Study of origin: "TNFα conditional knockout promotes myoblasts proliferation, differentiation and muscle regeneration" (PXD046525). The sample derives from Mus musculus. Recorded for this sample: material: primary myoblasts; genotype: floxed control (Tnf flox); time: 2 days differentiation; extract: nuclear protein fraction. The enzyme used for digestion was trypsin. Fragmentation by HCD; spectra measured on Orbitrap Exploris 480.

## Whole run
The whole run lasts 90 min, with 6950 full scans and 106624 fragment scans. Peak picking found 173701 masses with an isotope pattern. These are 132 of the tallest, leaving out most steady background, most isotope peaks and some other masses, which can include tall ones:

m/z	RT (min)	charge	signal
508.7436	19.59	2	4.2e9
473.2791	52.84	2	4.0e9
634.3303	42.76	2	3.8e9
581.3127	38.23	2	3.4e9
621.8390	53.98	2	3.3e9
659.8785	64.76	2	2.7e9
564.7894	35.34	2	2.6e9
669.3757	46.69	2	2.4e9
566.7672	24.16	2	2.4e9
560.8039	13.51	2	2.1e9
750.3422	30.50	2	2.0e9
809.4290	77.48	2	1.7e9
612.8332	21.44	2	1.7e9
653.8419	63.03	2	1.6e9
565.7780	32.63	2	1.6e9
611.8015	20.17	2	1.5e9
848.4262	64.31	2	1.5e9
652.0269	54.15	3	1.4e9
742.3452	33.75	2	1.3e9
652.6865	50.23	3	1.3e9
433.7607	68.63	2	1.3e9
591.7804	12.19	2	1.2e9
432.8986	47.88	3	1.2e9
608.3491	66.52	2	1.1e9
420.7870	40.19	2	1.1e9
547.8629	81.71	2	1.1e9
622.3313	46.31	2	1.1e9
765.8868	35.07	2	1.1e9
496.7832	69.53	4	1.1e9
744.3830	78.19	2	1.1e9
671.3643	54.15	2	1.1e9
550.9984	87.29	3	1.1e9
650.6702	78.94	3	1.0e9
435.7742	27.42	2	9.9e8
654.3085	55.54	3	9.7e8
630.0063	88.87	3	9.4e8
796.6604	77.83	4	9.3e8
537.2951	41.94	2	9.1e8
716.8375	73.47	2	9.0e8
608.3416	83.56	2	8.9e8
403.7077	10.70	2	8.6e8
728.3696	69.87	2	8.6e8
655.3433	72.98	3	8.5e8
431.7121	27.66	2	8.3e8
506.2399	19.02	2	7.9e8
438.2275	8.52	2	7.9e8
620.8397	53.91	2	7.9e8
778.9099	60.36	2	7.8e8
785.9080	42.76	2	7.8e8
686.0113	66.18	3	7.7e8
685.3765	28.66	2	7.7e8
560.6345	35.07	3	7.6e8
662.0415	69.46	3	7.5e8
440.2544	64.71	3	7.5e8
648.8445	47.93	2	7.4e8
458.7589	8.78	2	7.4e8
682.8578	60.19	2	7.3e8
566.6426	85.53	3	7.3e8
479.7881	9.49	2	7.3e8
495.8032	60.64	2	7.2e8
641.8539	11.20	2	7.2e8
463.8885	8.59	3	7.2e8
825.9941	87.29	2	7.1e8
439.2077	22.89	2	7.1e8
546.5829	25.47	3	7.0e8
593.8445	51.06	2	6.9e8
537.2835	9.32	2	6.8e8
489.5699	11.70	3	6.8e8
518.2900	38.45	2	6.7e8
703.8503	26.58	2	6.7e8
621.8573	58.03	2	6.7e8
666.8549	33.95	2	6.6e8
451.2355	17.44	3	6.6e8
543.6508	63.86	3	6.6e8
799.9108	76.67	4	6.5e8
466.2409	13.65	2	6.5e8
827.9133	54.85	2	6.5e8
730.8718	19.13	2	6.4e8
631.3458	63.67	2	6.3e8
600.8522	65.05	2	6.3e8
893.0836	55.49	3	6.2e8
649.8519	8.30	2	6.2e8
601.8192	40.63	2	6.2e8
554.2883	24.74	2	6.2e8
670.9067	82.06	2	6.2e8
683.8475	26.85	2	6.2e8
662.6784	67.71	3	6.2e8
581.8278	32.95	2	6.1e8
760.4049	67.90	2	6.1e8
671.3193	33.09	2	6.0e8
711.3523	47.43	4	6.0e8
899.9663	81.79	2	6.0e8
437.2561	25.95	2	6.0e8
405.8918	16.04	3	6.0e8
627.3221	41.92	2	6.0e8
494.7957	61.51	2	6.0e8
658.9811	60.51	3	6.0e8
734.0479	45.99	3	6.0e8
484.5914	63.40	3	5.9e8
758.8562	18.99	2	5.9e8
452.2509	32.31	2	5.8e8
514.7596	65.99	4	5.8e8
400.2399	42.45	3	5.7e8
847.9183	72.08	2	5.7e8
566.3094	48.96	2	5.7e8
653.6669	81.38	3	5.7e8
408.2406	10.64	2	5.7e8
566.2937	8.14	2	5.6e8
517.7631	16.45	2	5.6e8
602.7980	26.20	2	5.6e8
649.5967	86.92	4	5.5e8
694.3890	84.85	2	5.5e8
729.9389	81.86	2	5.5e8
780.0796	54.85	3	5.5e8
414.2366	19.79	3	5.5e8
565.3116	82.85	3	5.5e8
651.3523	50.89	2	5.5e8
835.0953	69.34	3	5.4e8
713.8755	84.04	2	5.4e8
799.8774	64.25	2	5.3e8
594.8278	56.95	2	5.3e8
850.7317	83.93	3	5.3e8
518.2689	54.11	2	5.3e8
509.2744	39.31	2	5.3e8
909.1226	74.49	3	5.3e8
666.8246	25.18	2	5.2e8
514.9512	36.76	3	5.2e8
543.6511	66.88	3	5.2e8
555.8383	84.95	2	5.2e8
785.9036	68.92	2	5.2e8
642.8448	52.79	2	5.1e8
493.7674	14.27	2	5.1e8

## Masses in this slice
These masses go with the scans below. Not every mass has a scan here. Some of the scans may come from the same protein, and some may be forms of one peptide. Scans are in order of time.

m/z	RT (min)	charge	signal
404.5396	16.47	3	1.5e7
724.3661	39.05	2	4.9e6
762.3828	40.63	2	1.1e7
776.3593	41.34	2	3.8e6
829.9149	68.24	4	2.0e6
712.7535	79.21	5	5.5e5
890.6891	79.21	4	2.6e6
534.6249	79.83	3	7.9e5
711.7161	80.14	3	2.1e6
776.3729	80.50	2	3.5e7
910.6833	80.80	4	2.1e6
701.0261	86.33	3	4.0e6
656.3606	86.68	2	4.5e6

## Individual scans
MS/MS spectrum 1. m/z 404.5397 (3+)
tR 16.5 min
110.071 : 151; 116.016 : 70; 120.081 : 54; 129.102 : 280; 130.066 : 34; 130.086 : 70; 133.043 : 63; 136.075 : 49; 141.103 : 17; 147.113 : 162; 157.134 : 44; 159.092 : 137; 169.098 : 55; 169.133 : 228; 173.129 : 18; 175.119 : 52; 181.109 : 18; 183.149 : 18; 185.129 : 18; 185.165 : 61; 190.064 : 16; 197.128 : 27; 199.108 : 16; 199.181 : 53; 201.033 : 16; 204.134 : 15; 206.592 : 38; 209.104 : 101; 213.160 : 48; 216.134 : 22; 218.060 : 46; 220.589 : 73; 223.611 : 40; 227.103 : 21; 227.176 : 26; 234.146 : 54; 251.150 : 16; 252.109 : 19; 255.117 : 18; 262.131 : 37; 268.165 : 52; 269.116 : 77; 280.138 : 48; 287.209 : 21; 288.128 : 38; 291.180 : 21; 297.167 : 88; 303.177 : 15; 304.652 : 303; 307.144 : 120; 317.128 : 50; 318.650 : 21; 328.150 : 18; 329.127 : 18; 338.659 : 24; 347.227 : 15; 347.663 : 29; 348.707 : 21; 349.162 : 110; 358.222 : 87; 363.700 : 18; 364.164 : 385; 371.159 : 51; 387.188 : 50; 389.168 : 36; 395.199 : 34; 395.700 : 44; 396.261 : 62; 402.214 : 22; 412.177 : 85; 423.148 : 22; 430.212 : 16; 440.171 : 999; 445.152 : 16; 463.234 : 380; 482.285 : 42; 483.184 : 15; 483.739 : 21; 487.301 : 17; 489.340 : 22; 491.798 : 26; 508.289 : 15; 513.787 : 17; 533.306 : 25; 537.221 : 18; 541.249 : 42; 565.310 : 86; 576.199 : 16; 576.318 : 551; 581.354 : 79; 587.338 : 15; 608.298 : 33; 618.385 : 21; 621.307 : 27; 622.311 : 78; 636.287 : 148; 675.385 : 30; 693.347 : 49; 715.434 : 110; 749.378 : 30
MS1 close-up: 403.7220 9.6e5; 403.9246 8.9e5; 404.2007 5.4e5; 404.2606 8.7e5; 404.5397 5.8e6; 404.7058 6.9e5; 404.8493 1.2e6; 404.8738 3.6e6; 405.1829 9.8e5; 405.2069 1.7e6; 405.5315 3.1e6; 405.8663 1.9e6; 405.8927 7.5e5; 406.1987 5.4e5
Fragment assignments: y1+ +K = 147.113 | y2+ +C[Carbamidomethyl] = 307.144 | y3+ +G = 364.164 | y4+ +V = 463.234 | y5+ +L = 576.318 | y6+ +V = 675.385 | b2+ +HA = 209.104 | b3+ +A = 280.138 | b4+ +C[Carbamidomethyl] = 440.171 | b4++ = 220.589 | b5+ +P = 537.221 | b5++ = 269.116 | b6+ +V = 636.287 | b6++ = 318.650 | b7+ +L = 749.378 | y1-H2O+ = 129.102 | y1-NH3+ = 130.086 | b3-H2O+ = 262.131 | a2+ = 181.109 | a4+ = 412.177 | a6+ = 608.298 | internal PV-CO = 169.133 | internal VL-CO = 185.165 | internal GC[Carbamidomethyl]-CO = 190.064 | internal PV = 197.128 | internal VL = 213.160 | internal GC[Carbamidomethyl] = 218.060 | internal VGC[Carbamidomethyl] = 317.128 | internal AC[Carbamidomethyl]P = 329.127 | internal LVGC[Carbamidomethyl] = 430.212 | imm. H = 110.071 | imm. C(cam) = 133.043
Sequences that fit:
  HAAC[Carbamidomethyl]PVLVGC[Carbamidomethyl]K [secure]
Likely co-fragmented peptide: KVPAVPETLKK (3+, m/z 403.92): b4+ = 396.261 | y4+ = 489.340 | y5+ = 618.385 | y6+ = 715.434

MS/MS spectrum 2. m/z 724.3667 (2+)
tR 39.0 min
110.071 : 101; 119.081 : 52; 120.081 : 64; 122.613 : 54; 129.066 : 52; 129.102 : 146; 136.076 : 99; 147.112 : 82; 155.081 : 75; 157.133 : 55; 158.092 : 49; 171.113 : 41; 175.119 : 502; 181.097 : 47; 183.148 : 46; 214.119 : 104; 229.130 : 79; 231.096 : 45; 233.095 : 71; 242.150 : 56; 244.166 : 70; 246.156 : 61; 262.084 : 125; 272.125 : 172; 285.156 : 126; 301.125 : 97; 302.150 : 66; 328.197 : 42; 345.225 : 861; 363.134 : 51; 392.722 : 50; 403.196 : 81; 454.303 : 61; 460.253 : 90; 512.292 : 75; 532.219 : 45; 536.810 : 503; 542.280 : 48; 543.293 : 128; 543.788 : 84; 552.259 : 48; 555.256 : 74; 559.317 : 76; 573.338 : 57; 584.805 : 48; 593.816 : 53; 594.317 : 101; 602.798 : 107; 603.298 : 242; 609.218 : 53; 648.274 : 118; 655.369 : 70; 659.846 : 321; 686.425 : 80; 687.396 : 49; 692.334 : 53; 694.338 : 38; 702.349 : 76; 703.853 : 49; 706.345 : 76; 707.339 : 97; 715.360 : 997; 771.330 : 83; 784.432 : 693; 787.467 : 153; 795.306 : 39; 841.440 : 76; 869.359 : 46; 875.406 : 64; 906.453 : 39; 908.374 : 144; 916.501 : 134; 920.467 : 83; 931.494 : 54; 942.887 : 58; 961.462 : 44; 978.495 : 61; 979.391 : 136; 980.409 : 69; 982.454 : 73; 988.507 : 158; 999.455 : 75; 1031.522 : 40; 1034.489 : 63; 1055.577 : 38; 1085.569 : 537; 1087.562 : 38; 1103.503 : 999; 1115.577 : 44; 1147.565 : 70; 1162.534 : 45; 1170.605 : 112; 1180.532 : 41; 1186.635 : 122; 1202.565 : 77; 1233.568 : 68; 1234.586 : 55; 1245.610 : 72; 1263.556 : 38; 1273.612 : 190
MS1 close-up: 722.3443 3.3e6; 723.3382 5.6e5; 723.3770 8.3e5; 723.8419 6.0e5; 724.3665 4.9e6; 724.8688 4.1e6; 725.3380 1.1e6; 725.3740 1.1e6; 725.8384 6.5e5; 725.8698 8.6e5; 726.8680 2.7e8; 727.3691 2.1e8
Fragment assignments: y1+ +R = 175.119 | y2+ +A = 246.156 | y3+ +V = 345.225 | y4+ +D = 460.253 | y5+ +I = 573.338 | y6+ +L = 686.425 | y7+ +T = 787.467 | y8+ +E = 916.501 | y9++ +R = 536.810 | y10++ +D = 594.317 | y11++ +M = 659.846 | b4+ = 532.219 | b7+ +ETL = 875.406 | b9+ +ID = 1103.503 | b9++ = 552.259 | b10+ +V = 1202.565 | b11+ +A = 1273.612 | y1-NH3+ = 158.092 | y2-NH3+ = 229.130 | y3-NH3+ = 328.197 | y9-NH3+ = 1055.577 | y10-NH3+ = 1170.605 | a2+ = 233.095 | a11+ = 1245.610 | prec-H2O++ = 715.360 | internal VA = 171.113 | internal ET = 231.096
Sequences that fit:
  EMDRETLIDVAR [secure]

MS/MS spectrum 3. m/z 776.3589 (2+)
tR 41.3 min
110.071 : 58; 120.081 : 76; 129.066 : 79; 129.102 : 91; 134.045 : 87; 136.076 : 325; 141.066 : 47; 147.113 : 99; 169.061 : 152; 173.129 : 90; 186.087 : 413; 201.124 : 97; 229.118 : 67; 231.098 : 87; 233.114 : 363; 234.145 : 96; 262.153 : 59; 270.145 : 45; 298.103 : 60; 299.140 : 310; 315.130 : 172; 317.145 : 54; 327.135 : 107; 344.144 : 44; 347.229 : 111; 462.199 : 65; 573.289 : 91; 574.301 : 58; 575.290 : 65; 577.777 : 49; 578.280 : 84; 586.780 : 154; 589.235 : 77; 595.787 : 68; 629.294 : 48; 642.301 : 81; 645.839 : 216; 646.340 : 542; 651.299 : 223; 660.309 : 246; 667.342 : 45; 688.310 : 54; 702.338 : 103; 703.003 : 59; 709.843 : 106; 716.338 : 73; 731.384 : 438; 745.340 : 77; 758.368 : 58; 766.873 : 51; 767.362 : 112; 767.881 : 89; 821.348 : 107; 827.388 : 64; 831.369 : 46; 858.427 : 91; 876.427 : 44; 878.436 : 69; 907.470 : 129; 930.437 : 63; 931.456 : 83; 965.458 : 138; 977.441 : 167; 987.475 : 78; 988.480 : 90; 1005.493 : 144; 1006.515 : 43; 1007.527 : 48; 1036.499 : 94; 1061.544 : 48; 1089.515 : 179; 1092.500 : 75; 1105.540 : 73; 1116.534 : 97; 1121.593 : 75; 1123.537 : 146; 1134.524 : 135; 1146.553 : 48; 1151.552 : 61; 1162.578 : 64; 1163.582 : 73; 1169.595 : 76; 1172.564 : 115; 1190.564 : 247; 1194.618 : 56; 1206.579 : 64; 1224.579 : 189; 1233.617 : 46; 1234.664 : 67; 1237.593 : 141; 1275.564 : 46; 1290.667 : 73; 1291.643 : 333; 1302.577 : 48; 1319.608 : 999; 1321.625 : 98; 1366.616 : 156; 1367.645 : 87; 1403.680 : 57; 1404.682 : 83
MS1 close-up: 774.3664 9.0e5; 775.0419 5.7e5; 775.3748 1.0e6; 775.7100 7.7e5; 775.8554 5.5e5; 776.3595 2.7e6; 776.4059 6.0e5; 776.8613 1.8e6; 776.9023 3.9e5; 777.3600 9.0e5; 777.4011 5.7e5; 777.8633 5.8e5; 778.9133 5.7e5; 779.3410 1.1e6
Fragment assignments: y1+ +D = 134.045 | y2+ +V = 233.114 | y9+ = 977.441 | y11+ +FL = 1237.593 | b2+ +GQ = 186.087 | b3+ +E = 315.130 | b4+ +F = 462.199 | b5+ +L = 575.290 | b6+ +R = 731.384 | b8+ +PC = 931.456 | b9+ +G = 988.480 | b10+ +T = 1089.515 | b11+ +T = 1190.564 | b11++ = 595.787 | b12+ +E = 1319.608 | b12++ = 660.309 | b13++ +V = 709.843 | y3-H2O+ = 344.144 | b2-NH3+ = 169.061 | b3-NH3+ = 298.103 | b11-H2O+ = 1172.564 | b11-H2O++ = 586.780 | b12-NH3+ = 1302.577 | b12-H2O++ = 651.299 | prec-H2O++ = 767.362 | internal EV-CO = 201.124 | internal EV = 229.118 | internal TE = 231.098 | imm. F = 120.081
Sequences that fit:
  GQEFLRPCGTTEVD [secure]

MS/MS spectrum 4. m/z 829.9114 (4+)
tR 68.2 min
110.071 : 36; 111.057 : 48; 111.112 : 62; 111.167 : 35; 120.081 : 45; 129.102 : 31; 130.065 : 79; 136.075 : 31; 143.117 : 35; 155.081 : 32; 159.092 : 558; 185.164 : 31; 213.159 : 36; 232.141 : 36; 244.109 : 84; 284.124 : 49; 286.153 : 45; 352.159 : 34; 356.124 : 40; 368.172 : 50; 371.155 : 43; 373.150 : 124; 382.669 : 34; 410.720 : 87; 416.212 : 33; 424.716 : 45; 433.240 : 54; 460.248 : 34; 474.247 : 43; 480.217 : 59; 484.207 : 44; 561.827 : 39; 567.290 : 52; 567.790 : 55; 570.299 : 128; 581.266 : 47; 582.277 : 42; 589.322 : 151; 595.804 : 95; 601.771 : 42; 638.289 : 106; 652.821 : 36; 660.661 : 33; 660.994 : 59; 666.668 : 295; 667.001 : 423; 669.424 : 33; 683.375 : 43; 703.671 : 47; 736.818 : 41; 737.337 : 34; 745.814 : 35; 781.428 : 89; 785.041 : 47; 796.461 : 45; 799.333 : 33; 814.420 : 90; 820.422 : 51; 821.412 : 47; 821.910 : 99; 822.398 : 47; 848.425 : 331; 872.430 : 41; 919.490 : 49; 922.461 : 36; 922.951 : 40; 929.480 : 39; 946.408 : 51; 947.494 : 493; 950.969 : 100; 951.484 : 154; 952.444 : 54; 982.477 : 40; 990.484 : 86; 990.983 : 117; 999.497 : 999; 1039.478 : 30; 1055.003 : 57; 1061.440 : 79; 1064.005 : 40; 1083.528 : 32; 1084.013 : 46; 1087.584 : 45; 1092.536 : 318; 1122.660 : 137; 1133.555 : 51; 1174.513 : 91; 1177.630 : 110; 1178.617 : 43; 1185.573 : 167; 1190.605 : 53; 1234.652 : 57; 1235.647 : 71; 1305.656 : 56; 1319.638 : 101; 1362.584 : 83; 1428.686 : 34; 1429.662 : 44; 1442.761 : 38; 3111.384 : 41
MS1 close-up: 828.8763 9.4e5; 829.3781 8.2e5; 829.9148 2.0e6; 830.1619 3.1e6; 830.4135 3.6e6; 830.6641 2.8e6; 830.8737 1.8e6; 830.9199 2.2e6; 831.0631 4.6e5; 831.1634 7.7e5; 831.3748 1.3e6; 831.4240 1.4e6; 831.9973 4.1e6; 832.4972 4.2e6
Fragment assignments: y4+ = 433.240 | y5+ +H = 570.299 | y6+ +I = 683.375 | y7+ +L = 796.461 | y9+ +YQ = 1087.584 | y10+ +F = 1234.652 | y12+ +HA = 1442.761 | y14++ +GQ = 814.420 | y16++ +TN[Deamidated] = 922.461 | y17++ +G = 950.969 | y18++ +P = 999.497 | y18+++ = 666.668 | y19++ +E = 1064.005 | y20++ +G = 1092.536 | y21++ +W = 1185.573 | b3+ +VDH = 352.159 | b4+ +Q = 480.217 | b5+ +T = 581.266 | b6+ +G = 638.289 | b7++ +P = 368.172 | b8+ +I = 848.425 | b8++ = 424.716 | b9+ +V = 947.494 | b9++ = 474.247 | b10+ +W = 1133.555 | b10++ = 567.290 | b11+ +G = 1190.605 | b11++ = 595.804 | b12+ +E = 1319.638 | y1-H2O+ = 129.102 | y4-NH3+ = 416.212 | y18-H2O++ = 990.484 | y18-NH3++ = 990.983 | y19-H2O++ = 1055.003 | y20-H2O++ = 1083.528 | y20-NH3++ = 1084.013 | b9-H2O+ = 929.480 | internal GP = 155.081 | internal IV-CO = 185.164 | internal IV = 213.159 | internal WG = 244.109 | internal GEP = 284.124 | internal VW = 286.153 | internal PGTN[Deamidated] = 371.155 | internal WGE = 373.150 | imm. H = 110.071 | imm. F = 120.081 | imm. Y = 136.075 | imm. W = 159.092 | b10++ M+1 = 567.790 | y18+++ M+1 = 667.001 | y10+ M+1 = 1235.647
Sequences that fit:
  VDHQTGPIVWGEPGTN[Deamidated]GQHAFYQLIHQGTK [probable]

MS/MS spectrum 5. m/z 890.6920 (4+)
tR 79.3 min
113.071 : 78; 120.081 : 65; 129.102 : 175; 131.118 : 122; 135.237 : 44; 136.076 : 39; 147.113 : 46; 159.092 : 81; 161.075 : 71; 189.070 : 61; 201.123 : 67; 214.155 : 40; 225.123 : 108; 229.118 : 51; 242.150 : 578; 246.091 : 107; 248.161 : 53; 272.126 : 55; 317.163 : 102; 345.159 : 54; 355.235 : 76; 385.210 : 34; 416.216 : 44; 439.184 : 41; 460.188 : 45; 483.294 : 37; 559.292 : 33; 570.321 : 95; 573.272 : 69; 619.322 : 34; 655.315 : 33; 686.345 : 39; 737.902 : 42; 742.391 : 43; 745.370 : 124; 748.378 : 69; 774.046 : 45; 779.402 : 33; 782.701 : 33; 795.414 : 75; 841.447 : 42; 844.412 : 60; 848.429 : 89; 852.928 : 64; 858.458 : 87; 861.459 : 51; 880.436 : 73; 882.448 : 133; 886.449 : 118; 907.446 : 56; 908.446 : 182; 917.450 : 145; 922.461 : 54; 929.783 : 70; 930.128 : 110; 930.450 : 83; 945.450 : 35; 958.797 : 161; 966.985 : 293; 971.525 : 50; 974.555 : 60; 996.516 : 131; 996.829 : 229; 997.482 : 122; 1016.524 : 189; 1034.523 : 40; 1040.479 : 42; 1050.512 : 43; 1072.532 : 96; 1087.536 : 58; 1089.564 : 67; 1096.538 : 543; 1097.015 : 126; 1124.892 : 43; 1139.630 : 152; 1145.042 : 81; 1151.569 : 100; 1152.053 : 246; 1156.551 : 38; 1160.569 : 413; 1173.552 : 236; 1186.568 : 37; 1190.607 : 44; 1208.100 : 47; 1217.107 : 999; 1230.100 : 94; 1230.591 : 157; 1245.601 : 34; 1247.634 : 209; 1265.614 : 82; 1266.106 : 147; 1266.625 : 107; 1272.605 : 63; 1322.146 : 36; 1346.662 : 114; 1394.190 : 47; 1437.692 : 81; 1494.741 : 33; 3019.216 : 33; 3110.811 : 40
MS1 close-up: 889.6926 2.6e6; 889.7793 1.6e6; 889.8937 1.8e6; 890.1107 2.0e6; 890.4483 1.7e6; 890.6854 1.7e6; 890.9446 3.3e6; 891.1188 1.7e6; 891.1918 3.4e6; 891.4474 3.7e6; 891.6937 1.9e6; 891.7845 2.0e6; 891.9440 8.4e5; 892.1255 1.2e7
Fragment assignments: y1+ +K = 147.113 | y2+ +T = 248.161 | y19++ = 1145.042 | y20++ +G = 1173.552 | y20+++ = 782.701 | y21++ +L = 1230.100 | y22++ +A = 1265.614 | y23++ +L = 1322.146 | y25++ +GS = 1394.190 | y25+++ = 929.783 | y26++ +S = 1437.692 | y26+++ = 958.797 | y29+++ +DII = 1072.532 | b2+ +GM = 189.070 | b3+ +G = 246.091 | b4+ +V = 345.159 | b5+ +D = 460.188 | b6+ +I = 573.272 | b7+ +I = 686.345 | b10+ +SGS = 917.450 | b20++ = 1016.524 | b22+++ +SD = 745.370 | y1-H2O+ = 129.102 | y11-NH3++ = 655.315 | a2+ = 161.075 | a4+ = 317.163 | internal ALG = 242.150 | internal GVD = 272.126 | internal LALG = 355.235 | internal GVDI = 385.210 | imm. F = 120.081 | y21++ M+1 = 1230.591 | y22++ M+1 = 1266.106
Sequences that fit:
  GMGVDIISGSLALGPIHEFHSDEFSETEKEVTK [secure]

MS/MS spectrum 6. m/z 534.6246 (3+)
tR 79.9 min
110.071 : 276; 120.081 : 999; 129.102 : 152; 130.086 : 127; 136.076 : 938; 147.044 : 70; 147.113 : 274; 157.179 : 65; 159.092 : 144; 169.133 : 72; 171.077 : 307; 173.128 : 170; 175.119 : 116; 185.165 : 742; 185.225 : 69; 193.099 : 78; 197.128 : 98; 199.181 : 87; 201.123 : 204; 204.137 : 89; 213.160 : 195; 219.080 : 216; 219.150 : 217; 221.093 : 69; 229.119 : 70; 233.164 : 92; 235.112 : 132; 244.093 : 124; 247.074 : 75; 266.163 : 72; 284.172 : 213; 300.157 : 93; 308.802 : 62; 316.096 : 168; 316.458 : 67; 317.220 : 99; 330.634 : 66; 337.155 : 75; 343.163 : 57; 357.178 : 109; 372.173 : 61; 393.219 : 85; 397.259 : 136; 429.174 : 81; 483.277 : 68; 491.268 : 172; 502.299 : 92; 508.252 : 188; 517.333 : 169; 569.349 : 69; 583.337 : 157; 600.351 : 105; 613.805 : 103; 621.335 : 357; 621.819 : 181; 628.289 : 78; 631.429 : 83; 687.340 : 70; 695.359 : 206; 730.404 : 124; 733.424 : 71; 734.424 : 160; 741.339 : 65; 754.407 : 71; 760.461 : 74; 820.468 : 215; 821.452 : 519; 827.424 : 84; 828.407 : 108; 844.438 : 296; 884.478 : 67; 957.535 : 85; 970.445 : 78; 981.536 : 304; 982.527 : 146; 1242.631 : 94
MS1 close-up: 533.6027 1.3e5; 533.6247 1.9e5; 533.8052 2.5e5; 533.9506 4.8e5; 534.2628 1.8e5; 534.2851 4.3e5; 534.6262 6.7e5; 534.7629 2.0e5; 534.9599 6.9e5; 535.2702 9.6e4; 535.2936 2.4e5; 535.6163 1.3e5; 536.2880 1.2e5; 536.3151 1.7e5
Fragment assignments: y1+ +K = 147.113 | y2+ +H = 284.172 | y3+ +L = 397.259 | y4+ +W = 583.337 | y5+ +F = 730.404 | y6+ +N = 844.438 | y7+ +L = 957.535 | y10+ +GNN = 1242.631 | y10++ = 621.819 | y11++ +F = 695.359 | b2+ +VL = 213.160 | y1-H2O+ = 129.102 | y1-NH3+ = 130.086 | y2-H2O+ = 266.163 | y6-NH3+ = 827.424 | a2+ = 185.165 | imm. H = 110.071 | imm. F = 120.081 | imm. W = 159.092
Sequences that fit:
  VLFGNNLNFWLHK [secure]

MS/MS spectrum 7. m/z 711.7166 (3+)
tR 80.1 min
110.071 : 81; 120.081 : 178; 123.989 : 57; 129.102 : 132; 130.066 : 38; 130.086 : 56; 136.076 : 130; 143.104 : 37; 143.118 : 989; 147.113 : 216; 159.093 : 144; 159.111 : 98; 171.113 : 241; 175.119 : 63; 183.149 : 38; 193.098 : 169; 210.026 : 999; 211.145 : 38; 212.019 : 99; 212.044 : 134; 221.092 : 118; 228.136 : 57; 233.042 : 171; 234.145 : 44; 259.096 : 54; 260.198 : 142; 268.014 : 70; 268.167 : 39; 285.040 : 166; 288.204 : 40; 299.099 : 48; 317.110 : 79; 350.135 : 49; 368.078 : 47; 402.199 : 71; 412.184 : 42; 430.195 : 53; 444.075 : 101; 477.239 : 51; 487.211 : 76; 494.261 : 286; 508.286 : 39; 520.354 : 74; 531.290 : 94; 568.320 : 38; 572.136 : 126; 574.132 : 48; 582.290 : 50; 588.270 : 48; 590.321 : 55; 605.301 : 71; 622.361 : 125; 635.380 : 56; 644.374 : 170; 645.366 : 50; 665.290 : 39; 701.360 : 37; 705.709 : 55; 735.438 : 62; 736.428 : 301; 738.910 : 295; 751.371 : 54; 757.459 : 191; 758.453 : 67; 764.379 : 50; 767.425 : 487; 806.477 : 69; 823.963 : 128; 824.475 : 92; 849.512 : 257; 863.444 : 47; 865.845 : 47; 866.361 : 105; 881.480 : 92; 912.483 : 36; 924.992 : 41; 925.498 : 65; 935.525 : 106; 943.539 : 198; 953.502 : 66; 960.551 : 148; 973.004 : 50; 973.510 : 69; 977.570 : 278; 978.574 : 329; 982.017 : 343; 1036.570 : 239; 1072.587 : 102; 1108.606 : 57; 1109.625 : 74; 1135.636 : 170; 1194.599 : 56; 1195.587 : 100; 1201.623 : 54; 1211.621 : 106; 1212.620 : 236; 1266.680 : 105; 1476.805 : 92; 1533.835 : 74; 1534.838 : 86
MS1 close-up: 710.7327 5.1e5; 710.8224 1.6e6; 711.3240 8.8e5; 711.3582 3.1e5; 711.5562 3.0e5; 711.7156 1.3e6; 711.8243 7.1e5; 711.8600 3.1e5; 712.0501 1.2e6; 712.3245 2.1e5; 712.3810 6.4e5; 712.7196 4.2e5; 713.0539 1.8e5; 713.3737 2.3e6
Fragment assignments: y1+ +K = 147.113 | y2+ +S = 234.145 | y4+ +PY = 494.261 | y5+ +K = 622.361 | y6+ +L = 735.438 | y7+ +A = 806.477 | y8+ +E = 935.525 | y9+ +T = 1036.570 | y10+ +V = 1135.636 | y10++ = 568.320 | y11+ +M = 1266.680 | y13+ +PL = 1476.805 | y13++ = 738.910 | y14+ +G = 1533.835 | y14++ = 767.425 | y15++ +L = 823.963 | y16++ +D = 881.480 | y17++ +S = 924.992 | y18++ +G = 953.502 | y19++ +G = 982.017 | b2+ +GI = 171.113 | b3+ +G = 228.136 | b6+ +GSD = 487.211 | y1-H2O+ = 129.102 | y1-NH3+ = 130.086 | y4-NH3+ = 477.239 | y19-H2O++ = 973.004 | y19-NH3++ = 973.510 | b7-H2O+ = 582.290 | a2+ = 143.118 | prec-H2O+++ = 705.709 | internal LGP = 268.167 | internal GGSD = 317.110 | imm. Y = 136.076 | y17++ M+1 = 925.498 | y14+ M+1 = 1534.838
Sequences that fit:
  GIGGSDLGPLMVTEALKPYSK [secure]

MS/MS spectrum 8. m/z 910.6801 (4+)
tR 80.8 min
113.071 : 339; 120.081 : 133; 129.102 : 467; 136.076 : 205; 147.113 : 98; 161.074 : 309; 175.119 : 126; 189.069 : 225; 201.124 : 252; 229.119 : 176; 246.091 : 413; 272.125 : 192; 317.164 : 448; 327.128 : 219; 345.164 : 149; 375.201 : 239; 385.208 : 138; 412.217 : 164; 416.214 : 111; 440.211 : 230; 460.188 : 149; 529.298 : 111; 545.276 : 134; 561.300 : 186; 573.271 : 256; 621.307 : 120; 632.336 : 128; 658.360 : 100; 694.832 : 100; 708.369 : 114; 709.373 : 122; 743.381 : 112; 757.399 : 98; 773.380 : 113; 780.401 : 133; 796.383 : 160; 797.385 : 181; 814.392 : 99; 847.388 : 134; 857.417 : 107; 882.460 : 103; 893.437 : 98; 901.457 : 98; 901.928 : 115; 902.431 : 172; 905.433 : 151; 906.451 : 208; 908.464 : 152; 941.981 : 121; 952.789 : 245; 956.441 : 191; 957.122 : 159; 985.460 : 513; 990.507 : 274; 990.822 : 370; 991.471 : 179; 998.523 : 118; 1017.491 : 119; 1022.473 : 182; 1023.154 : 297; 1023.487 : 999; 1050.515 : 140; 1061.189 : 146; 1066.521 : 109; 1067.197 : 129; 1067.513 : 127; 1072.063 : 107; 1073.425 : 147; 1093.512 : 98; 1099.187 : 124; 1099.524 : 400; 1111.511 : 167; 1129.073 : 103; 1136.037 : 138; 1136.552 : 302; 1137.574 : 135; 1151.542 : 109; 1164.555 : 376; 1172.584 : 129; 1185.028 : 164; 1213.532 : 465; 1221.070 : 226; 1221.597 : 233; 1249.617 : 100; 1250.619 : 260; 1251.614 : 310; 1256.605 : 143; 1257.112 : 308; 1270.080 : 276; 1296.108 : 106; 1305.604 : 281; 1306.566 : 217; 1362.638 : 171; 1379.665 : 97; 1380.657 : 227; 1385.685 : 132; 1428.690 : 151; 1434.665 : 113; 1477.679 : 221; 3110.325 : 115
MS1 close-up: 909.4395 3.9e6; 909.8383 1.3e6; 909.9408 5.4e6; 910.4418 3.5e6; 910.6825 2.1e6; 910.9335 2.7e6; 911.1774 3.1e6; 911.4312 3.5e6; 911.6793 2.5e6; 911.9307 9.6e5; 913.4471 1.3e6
Relative to scan 5, the neutral mass is about 79.95 Da heavier. Shared peaks include scan 5's b2+, b3+, b4+, b5+, b6+ and y1+. Moved by the same mass, divided by the ion's charge: that scan's y19++ to 1185.028, y20++ to 1213.532, y21++ to 1270.080, y22++ to 1305.604, y25+++ to 956.441.
Fragment assignments: y1+ +K = 147.113 | y9+ = 1050.515 | y19++ = 1185.028 | y20++ +G = 1213.532 | y21++ +L = 1270.080 | y22++ +A = 1305.604 | y25+++ +GSL = 956.441 | y26++ +S = 1477.679 | y26+++ = 985.460 | y27+++ +I = 1023.154 | y29+++ +DI = 1099.187 | b2+ +GM = 189.069 | b3+ +G = 246.091 | b4+ +V = 345.164 | b5+ +D = 460.188 | b6+ +I = 573.271 | b8+ +IS = 773.380 | y1-H2O+ = 129.102 | y19-H3PO4++ = 1136.037 | y20-H3PO4++ = 1164.555 | y21-H3PO4++ = 1221.070 | y22-H3PO4++ = 1256.605 | y26-H3PO4++ = 1428.690 | a2+ = 161.074 | a4+ = 317.164 | a6+ = 545.276 | internal GVD = 272.125 | internal GVDI = 385.208 | imm. F = 120.081 | y27+++ M+1 = 1023.487 | y29+++ M+1 = 1099.524 | y22-H3PO4++ M+1 = 1257.112
Sequences that fit:
  GMGVDIISGSLALGPIHEFHS[Phospho]DEFSETEKEVTK [uncertain]
  GMGVDIISGSLALGPIHEFHSDEFS[Phospho]ETEKEVTK [outside chance]
  GMGVDIISGSLALGPIHEFHSDEFSETEKEVT[Phospho]K [outside chance]
Same sequence; the site is what is uncertain.

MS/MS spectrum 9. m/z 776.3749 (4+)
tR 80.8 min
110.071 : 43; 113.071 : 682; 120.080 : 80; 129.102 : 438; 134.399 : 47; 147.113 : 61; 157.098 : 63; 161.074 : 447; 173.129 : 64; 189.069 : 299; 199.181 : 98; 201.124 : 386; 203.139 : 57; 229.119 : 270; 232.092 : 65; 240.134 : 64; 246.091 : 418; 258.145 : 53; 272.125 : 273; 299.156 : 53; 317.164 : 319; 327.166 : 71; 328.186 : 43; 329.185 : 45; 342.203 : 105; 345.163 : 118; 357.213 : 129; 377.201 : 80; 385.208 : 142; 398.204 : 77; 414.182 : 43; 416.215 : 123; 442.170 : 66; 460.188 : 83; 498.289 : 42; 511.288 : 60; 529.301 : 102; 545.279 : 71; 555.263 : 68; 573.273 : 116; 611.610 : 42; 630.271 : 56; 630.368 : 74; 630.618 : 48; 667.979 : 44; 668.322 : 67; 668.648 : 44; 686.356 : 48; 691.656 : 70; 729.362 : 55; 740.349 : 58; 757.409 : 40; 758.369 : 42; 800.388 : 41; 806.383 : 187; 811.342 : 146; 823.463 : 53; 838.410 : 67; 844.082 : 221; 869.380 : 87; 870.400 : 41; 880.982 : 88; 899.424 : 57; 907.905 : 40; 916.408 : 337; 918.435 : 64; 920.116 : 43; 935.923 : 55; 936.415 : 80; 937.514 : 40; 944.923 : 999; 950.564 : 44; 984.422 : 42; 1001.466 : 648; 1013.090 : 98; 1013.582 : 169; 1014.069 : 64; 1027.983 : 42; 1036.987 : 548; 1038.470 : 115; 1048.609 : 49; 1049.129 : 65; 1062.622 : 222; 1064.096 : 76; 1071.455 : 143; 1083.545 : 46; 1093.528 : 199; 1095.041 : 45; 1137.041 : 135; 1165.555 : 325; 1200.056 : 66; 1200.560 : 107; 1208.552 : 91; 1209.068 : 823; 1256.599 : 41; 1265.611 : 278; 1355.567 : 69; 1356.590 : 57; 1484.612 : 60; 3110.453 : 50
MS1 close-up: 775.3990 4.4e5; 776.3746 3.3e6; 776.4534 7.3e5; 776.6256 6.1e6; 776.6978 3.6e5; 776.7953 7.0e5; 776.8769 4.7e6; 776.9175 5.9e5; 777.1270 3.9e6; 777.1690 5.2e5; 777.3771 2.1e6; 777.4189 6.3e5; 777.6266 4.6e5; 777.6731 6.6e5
Compared with scan 5, this peptide measures about 457.27 Da lighter. The peaks in common include that scan's b2+, b3+, b4+, b5+, b6+, b7+ and y1+. Moved by the same mass, divided by the ion's charge: scan 5's y19++ to 916.408 (y15++ here), y20++ to 944.923 (y16++ here), y21++ to 1001.466 (y17++ here), y22++ to 1036.987 (y18++ here), y23++ to 1093.528 (y19++ here).
Fragment assignments: y1+ +K = 147.113 | y3+ +TE = 377.201 | y6+ +FSE = 740.349 | y7+ +E = 869.380 | y8+ +D = 984.422 | y9+ +S = 1071.455 | y11+ +FH = 1355.567 | y12+ +E = 1484.612 | y13++ +H = 811.342 | y15++ +PI = 916.408 | y16++ +G = 944.923 | y17++ +L = 1001.466 | y17+++ = 667.979 | y18++ +A = 1036.987 | y18+++ = 691.656 | y19++ +L = 1093.528 | y19+++ = 729.362 | y20++ +S = 1137.041 | y20+++ = 758.369 | y21++ +G = 1165.555 | y22++ +S = 1209.068 | y22+++ = 806.383 | y23++ +I = 1265.611 | y23+++ = 844.082 | y25+++ +DI = 920.116 | b2+ +GM = 189.069 | b3+ +G = 246.091 | b4+ +V = 345.163 | b5+ +D = 460.188 | b6+ +I = 573.273 | b7+ +I = 686.356 | y1-H2O+ = 129.102 | y2-H2O+ = 258.145 | y15-NH3++ = 907.905 | y16-H2O++ = 935.923 | y16-NH3++ = 936.415 | y18-H2O++ = 1027.983 | y22-H2O++ = 1200.056 | y22-NH3++ = 1200.560 | y23-H2O++ = 1256.599 | b5-H2O+ = 442.170 | b6-H2O+ = 555.263 | b10-H2O+ = 899.424 | b12-H2O+ = 1083.545 | a2+ = 161.074 | a4+ = 317.164 | a6+ = 545.279 | internal GV = 157.098 | internal IS-CO = 173.129 | internal IS = 201.124 | internal DI = 229.119 | internal SGS = 232.092 | internal GVD = 272.125 | internal VDI = 328.186 | internal GSLA = 329.185 | internal DII = 342.203 | internal GVDI = 385.208 | internal HEF = 414.182 | imm. H = 110.071 | imm. F = 120.080
Sequences that fit:
  GMGVDIISGSLALGPIHEFHSDEFSETEK [secure]

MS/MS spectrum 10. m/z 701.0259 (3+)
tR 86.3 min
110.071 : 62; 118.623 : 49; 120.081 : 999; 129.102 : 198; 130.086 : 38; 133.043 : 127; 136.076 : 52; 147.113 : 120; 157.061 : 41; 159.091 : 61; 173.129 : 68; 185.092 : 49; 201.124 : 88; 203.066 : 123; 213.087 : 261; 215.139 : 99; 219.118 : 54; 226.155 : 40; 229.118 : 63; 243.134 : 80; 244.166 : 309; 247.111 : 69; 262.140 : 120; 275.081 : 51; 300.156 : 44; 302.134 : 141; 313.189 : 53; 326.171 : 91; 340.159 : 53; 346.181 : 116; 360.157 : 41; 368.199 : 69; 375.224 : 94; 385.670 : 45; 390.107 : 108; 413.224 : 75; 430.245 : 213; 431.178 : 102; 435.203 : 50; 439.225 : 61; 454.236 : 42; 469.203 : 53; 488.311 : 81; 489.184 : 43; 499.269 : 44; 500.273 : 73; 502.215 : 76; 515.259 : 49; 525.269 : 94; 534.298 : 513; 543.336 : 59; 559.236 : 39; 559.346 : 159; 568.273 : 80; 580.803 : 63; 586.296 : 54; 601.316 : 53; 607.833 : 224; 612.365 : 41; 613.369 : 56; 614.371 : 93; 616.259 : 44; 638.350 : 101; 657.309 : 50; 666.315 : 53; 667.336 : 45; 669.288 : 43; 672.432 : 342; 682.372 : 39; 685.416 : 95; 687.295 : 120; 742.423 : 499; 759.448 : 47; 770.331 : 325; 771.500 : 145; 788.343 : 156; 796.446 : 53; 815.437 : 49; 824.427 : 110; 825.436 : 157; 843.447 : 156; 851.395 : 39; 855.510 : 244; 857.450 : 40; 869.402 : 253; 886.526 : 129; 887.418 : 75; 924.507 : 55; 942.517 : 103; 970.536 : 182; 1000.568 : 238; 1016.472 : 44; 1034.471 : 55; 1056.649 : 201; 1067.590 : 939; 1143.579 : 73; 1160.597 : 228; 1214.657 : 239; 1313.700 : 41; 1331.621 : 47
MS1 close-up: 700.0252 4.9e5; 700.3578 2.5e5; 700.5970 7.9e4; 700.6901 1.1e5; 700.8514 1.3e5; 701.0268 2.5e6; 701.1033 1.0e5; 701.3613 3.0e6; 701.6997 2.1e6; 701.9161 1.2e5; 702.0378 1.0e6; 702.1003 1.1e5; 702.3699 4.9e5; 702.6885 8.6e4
Fragment assignments: y1+ +K = 147.113 | y2+ +P = 244.166 | y3+ +W = 430.245 | y5+ +AI = 614.371 | y7+ +GA = 742.423 | y8+ +L = 855.510 | y9+ +D = 970.536 | y10+ +P = 1067.590 | y10++ = 534.298 | y11+ +F = 1214.657 | y11++ = 607.833 | b2+ +SD = 203.066 | b3+ +V = 302.134 | b4+ +E = 431.178 | b5+ +A = 502.215 | b6+ +G = 559.236 | b7+ +G = 616.259 | b8+ +A = 687.295 | b9+ +T = 788.343 | b10+ +V = 887.418 | b11+ +F = 1034.471 | y1-H2O+ = 129.102 | y1-NH3+ = 130.086 | y2-H2O+ = 226.155 | b8-H2O+ = 669.288 | b9-H2O+ = 770.331 | b10-H2O+ = 869.402 | b11-H2O+ = 1016.472 | internal TV-CO = 173.129 | internal PD-CO = 185.092 | internal TV = 201.124 | internal PD = 213.087 | internal VE = 229.118 | internal VEA = 300.156 | internal LGAA = 313.189 | internal PDL = 326.171 | internal FPD = 360.157 | internal PDLGAA = 525.269 | imm. F = 120.081 | imm. W = 159.091
Sequences that fit:
  SDVEAGGATVFPDLGAAIWPK [secure]

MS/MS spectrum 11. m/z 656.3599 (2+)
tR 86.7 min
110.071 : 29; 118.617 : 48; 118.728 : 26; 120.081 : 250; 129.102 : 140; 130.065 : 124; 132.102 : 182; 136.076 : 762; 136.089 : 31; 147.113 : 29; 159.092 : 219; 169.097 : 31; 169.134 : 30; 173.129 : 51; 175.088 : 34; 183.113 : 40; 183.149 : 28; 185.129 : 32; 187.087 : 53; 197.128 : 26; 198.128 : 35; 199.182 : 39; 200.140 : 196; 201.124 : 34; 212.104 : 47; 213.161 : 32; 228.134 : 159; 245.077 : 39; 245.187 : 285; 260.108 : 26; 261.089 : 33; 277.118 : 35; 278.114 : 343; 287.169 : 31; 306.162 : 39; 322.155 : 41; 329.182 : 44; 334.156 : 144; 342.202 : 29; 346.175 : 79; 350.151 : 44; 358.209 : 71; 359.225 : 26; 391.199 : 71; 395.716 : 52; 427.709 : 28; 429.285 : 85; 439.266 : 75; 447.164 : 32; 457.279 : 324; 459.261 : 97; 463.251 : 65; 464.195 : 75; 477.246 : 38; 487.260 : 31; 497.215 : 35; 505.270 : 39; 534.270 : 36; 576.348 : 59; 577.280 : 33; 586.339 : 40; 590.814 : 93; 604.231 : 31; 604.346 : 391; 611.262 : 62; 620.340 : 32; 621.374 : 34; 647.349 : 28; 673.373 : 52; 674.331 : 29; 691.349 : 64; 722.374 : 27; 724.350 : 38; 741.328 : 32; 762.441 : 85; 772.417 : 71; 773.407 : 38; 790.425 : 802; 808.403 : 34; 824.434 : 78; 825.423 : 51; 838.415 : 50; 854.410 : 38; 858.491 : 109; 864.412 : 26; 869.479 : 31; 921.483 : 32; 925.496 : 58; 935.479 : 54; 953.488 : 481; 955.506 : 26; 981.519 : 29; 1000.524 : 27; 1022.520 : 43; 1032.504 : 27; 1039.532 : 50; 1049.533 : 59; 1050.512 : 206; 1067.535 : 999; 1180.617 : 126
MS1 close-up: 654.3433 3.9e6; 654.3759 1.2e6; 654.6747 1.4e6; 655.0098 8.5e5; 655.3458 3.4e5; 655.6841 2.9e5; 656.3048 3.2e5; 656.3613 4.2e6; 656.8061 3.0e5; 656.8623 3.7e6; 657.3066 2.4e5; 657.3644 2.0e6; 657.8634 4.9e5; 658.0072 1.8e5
Fragment assignments: y1+ +L = 132.102 | y2+ +L = 245.187 | b3+ +KGT = 287.169 | b4+ +A = 358.209 | b5+ +V = 457.279 | b6+ +F = 604.346 | b7+ +W = 790.425 | b7++ = 395.716 | b8+ +Y = 953.488 | b8++ = 477.246 | b9+ +N = 1067.535 | b9++ = 534.270 | b10+ +L = 1180.617 | b10++ = 590.814 | y3-NH3+ = 342.202 | y4-NH3+ = 505.270 | y5-NH3+ = 691.349 | y6-NH3+ = 838.415 | b2-NH3+ = 169.097 | b5-H2O+ = 439.266 | b6-H2O+ = 586.339 | b7-H2O+ = 772.417 | b7-NH3+ = 773.407 | b8-H2O+ = 935.479 | b9-H2O+ = 1049.533 | b9-NH3+ = 1050.512 | a5+ = 429.285 | a6+ = 576.348 | a8+ = 925.496 | a9+ = 1039.532 | prec-H2O++ = 647.349 | internal NL-CO = 200.140 | internal NL = 228.134 | internal YN = 278.114 | internal FW-CO = 306.162 | internal WY-CO = 322.155 | internal GTAV = 329.182 | internal FW = 334.156 | internal WY = 350.151 | internal YNL = 391.199 | internal WYN = 464.195 | internal FWY = 497.215 | internal WYNL = 577.280 | internal FWYN = 611.262 | imm. F = 120.081 | imm. Y = 136.076 | imm. W = 159.092
Sequences that fit:
  KGTAVFWYNLL [secure]

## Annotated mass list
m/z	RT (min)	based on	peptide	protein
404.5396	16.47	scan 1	HAAC[Carbamidomethyl]PVLVGC[Carbamidomethyl]K	P4ha2
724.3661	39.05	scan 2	EMDRETLIDVAR	Cct6a
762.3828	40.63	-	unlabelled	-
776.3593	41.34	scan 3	GQEFLRPCGTTEVD	P4ha2
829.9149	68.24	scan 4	VDHQTGPIVWGEPGTN[Deamidated]GQHAFYQLIHQGTK	Gpi
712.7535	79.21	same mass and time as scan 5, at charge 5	GMGVDIISGSLALGPIHEFHSDEFSETEKEVTK	Cavin4
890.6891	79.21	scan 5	GMGVDIISGSLALGPIHEFHSDEFSETEKEVTK	Cavin4
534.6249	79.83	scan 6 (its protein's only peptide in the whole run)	VLFGNNLNFWLHK	Ndst1 (or a close relative) (rests on one peptide)
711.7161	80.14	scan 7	GIGGSDLGPLMVTEALKPYSK	Gpi
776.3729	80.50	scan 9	GMGVDIISGSLALGPIHEFHSDEFSETEK	Cavin4
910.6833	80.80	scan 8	GMGVDIISGSLALGPIHEFHS[Phospho]DEFSETEKEVTK (uncertain)	Cavin4, if the peptide is right
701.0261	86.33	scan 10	SDVEAGGATVFPDLGAAIWPK	P4ha2
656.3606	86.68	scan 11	KGTAVFWYNLL	P4ha2

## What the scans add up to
- Scans 1, 3, 10 and 11: 4 peptides of Prolyl 4-hydroxylase subunit alpha-2 (P4ha2, Q60716). These scans cover residues 461-492, 503-513 and 524-537 of its 537 residues.
- Scans 4 and 7: 2 peptides of Glucose-6-phosphate isomerase (Gpi, P06745). These scans cover residues 156-176 and 371-400 of its 558 residues.
- Scans 5 and 9: 2 peptides of Caveolae-associated protein 4 (Cavin4, A2AMM0). These scans cover residues 289-321 of its 362 residues. Scan 8 may belong here too.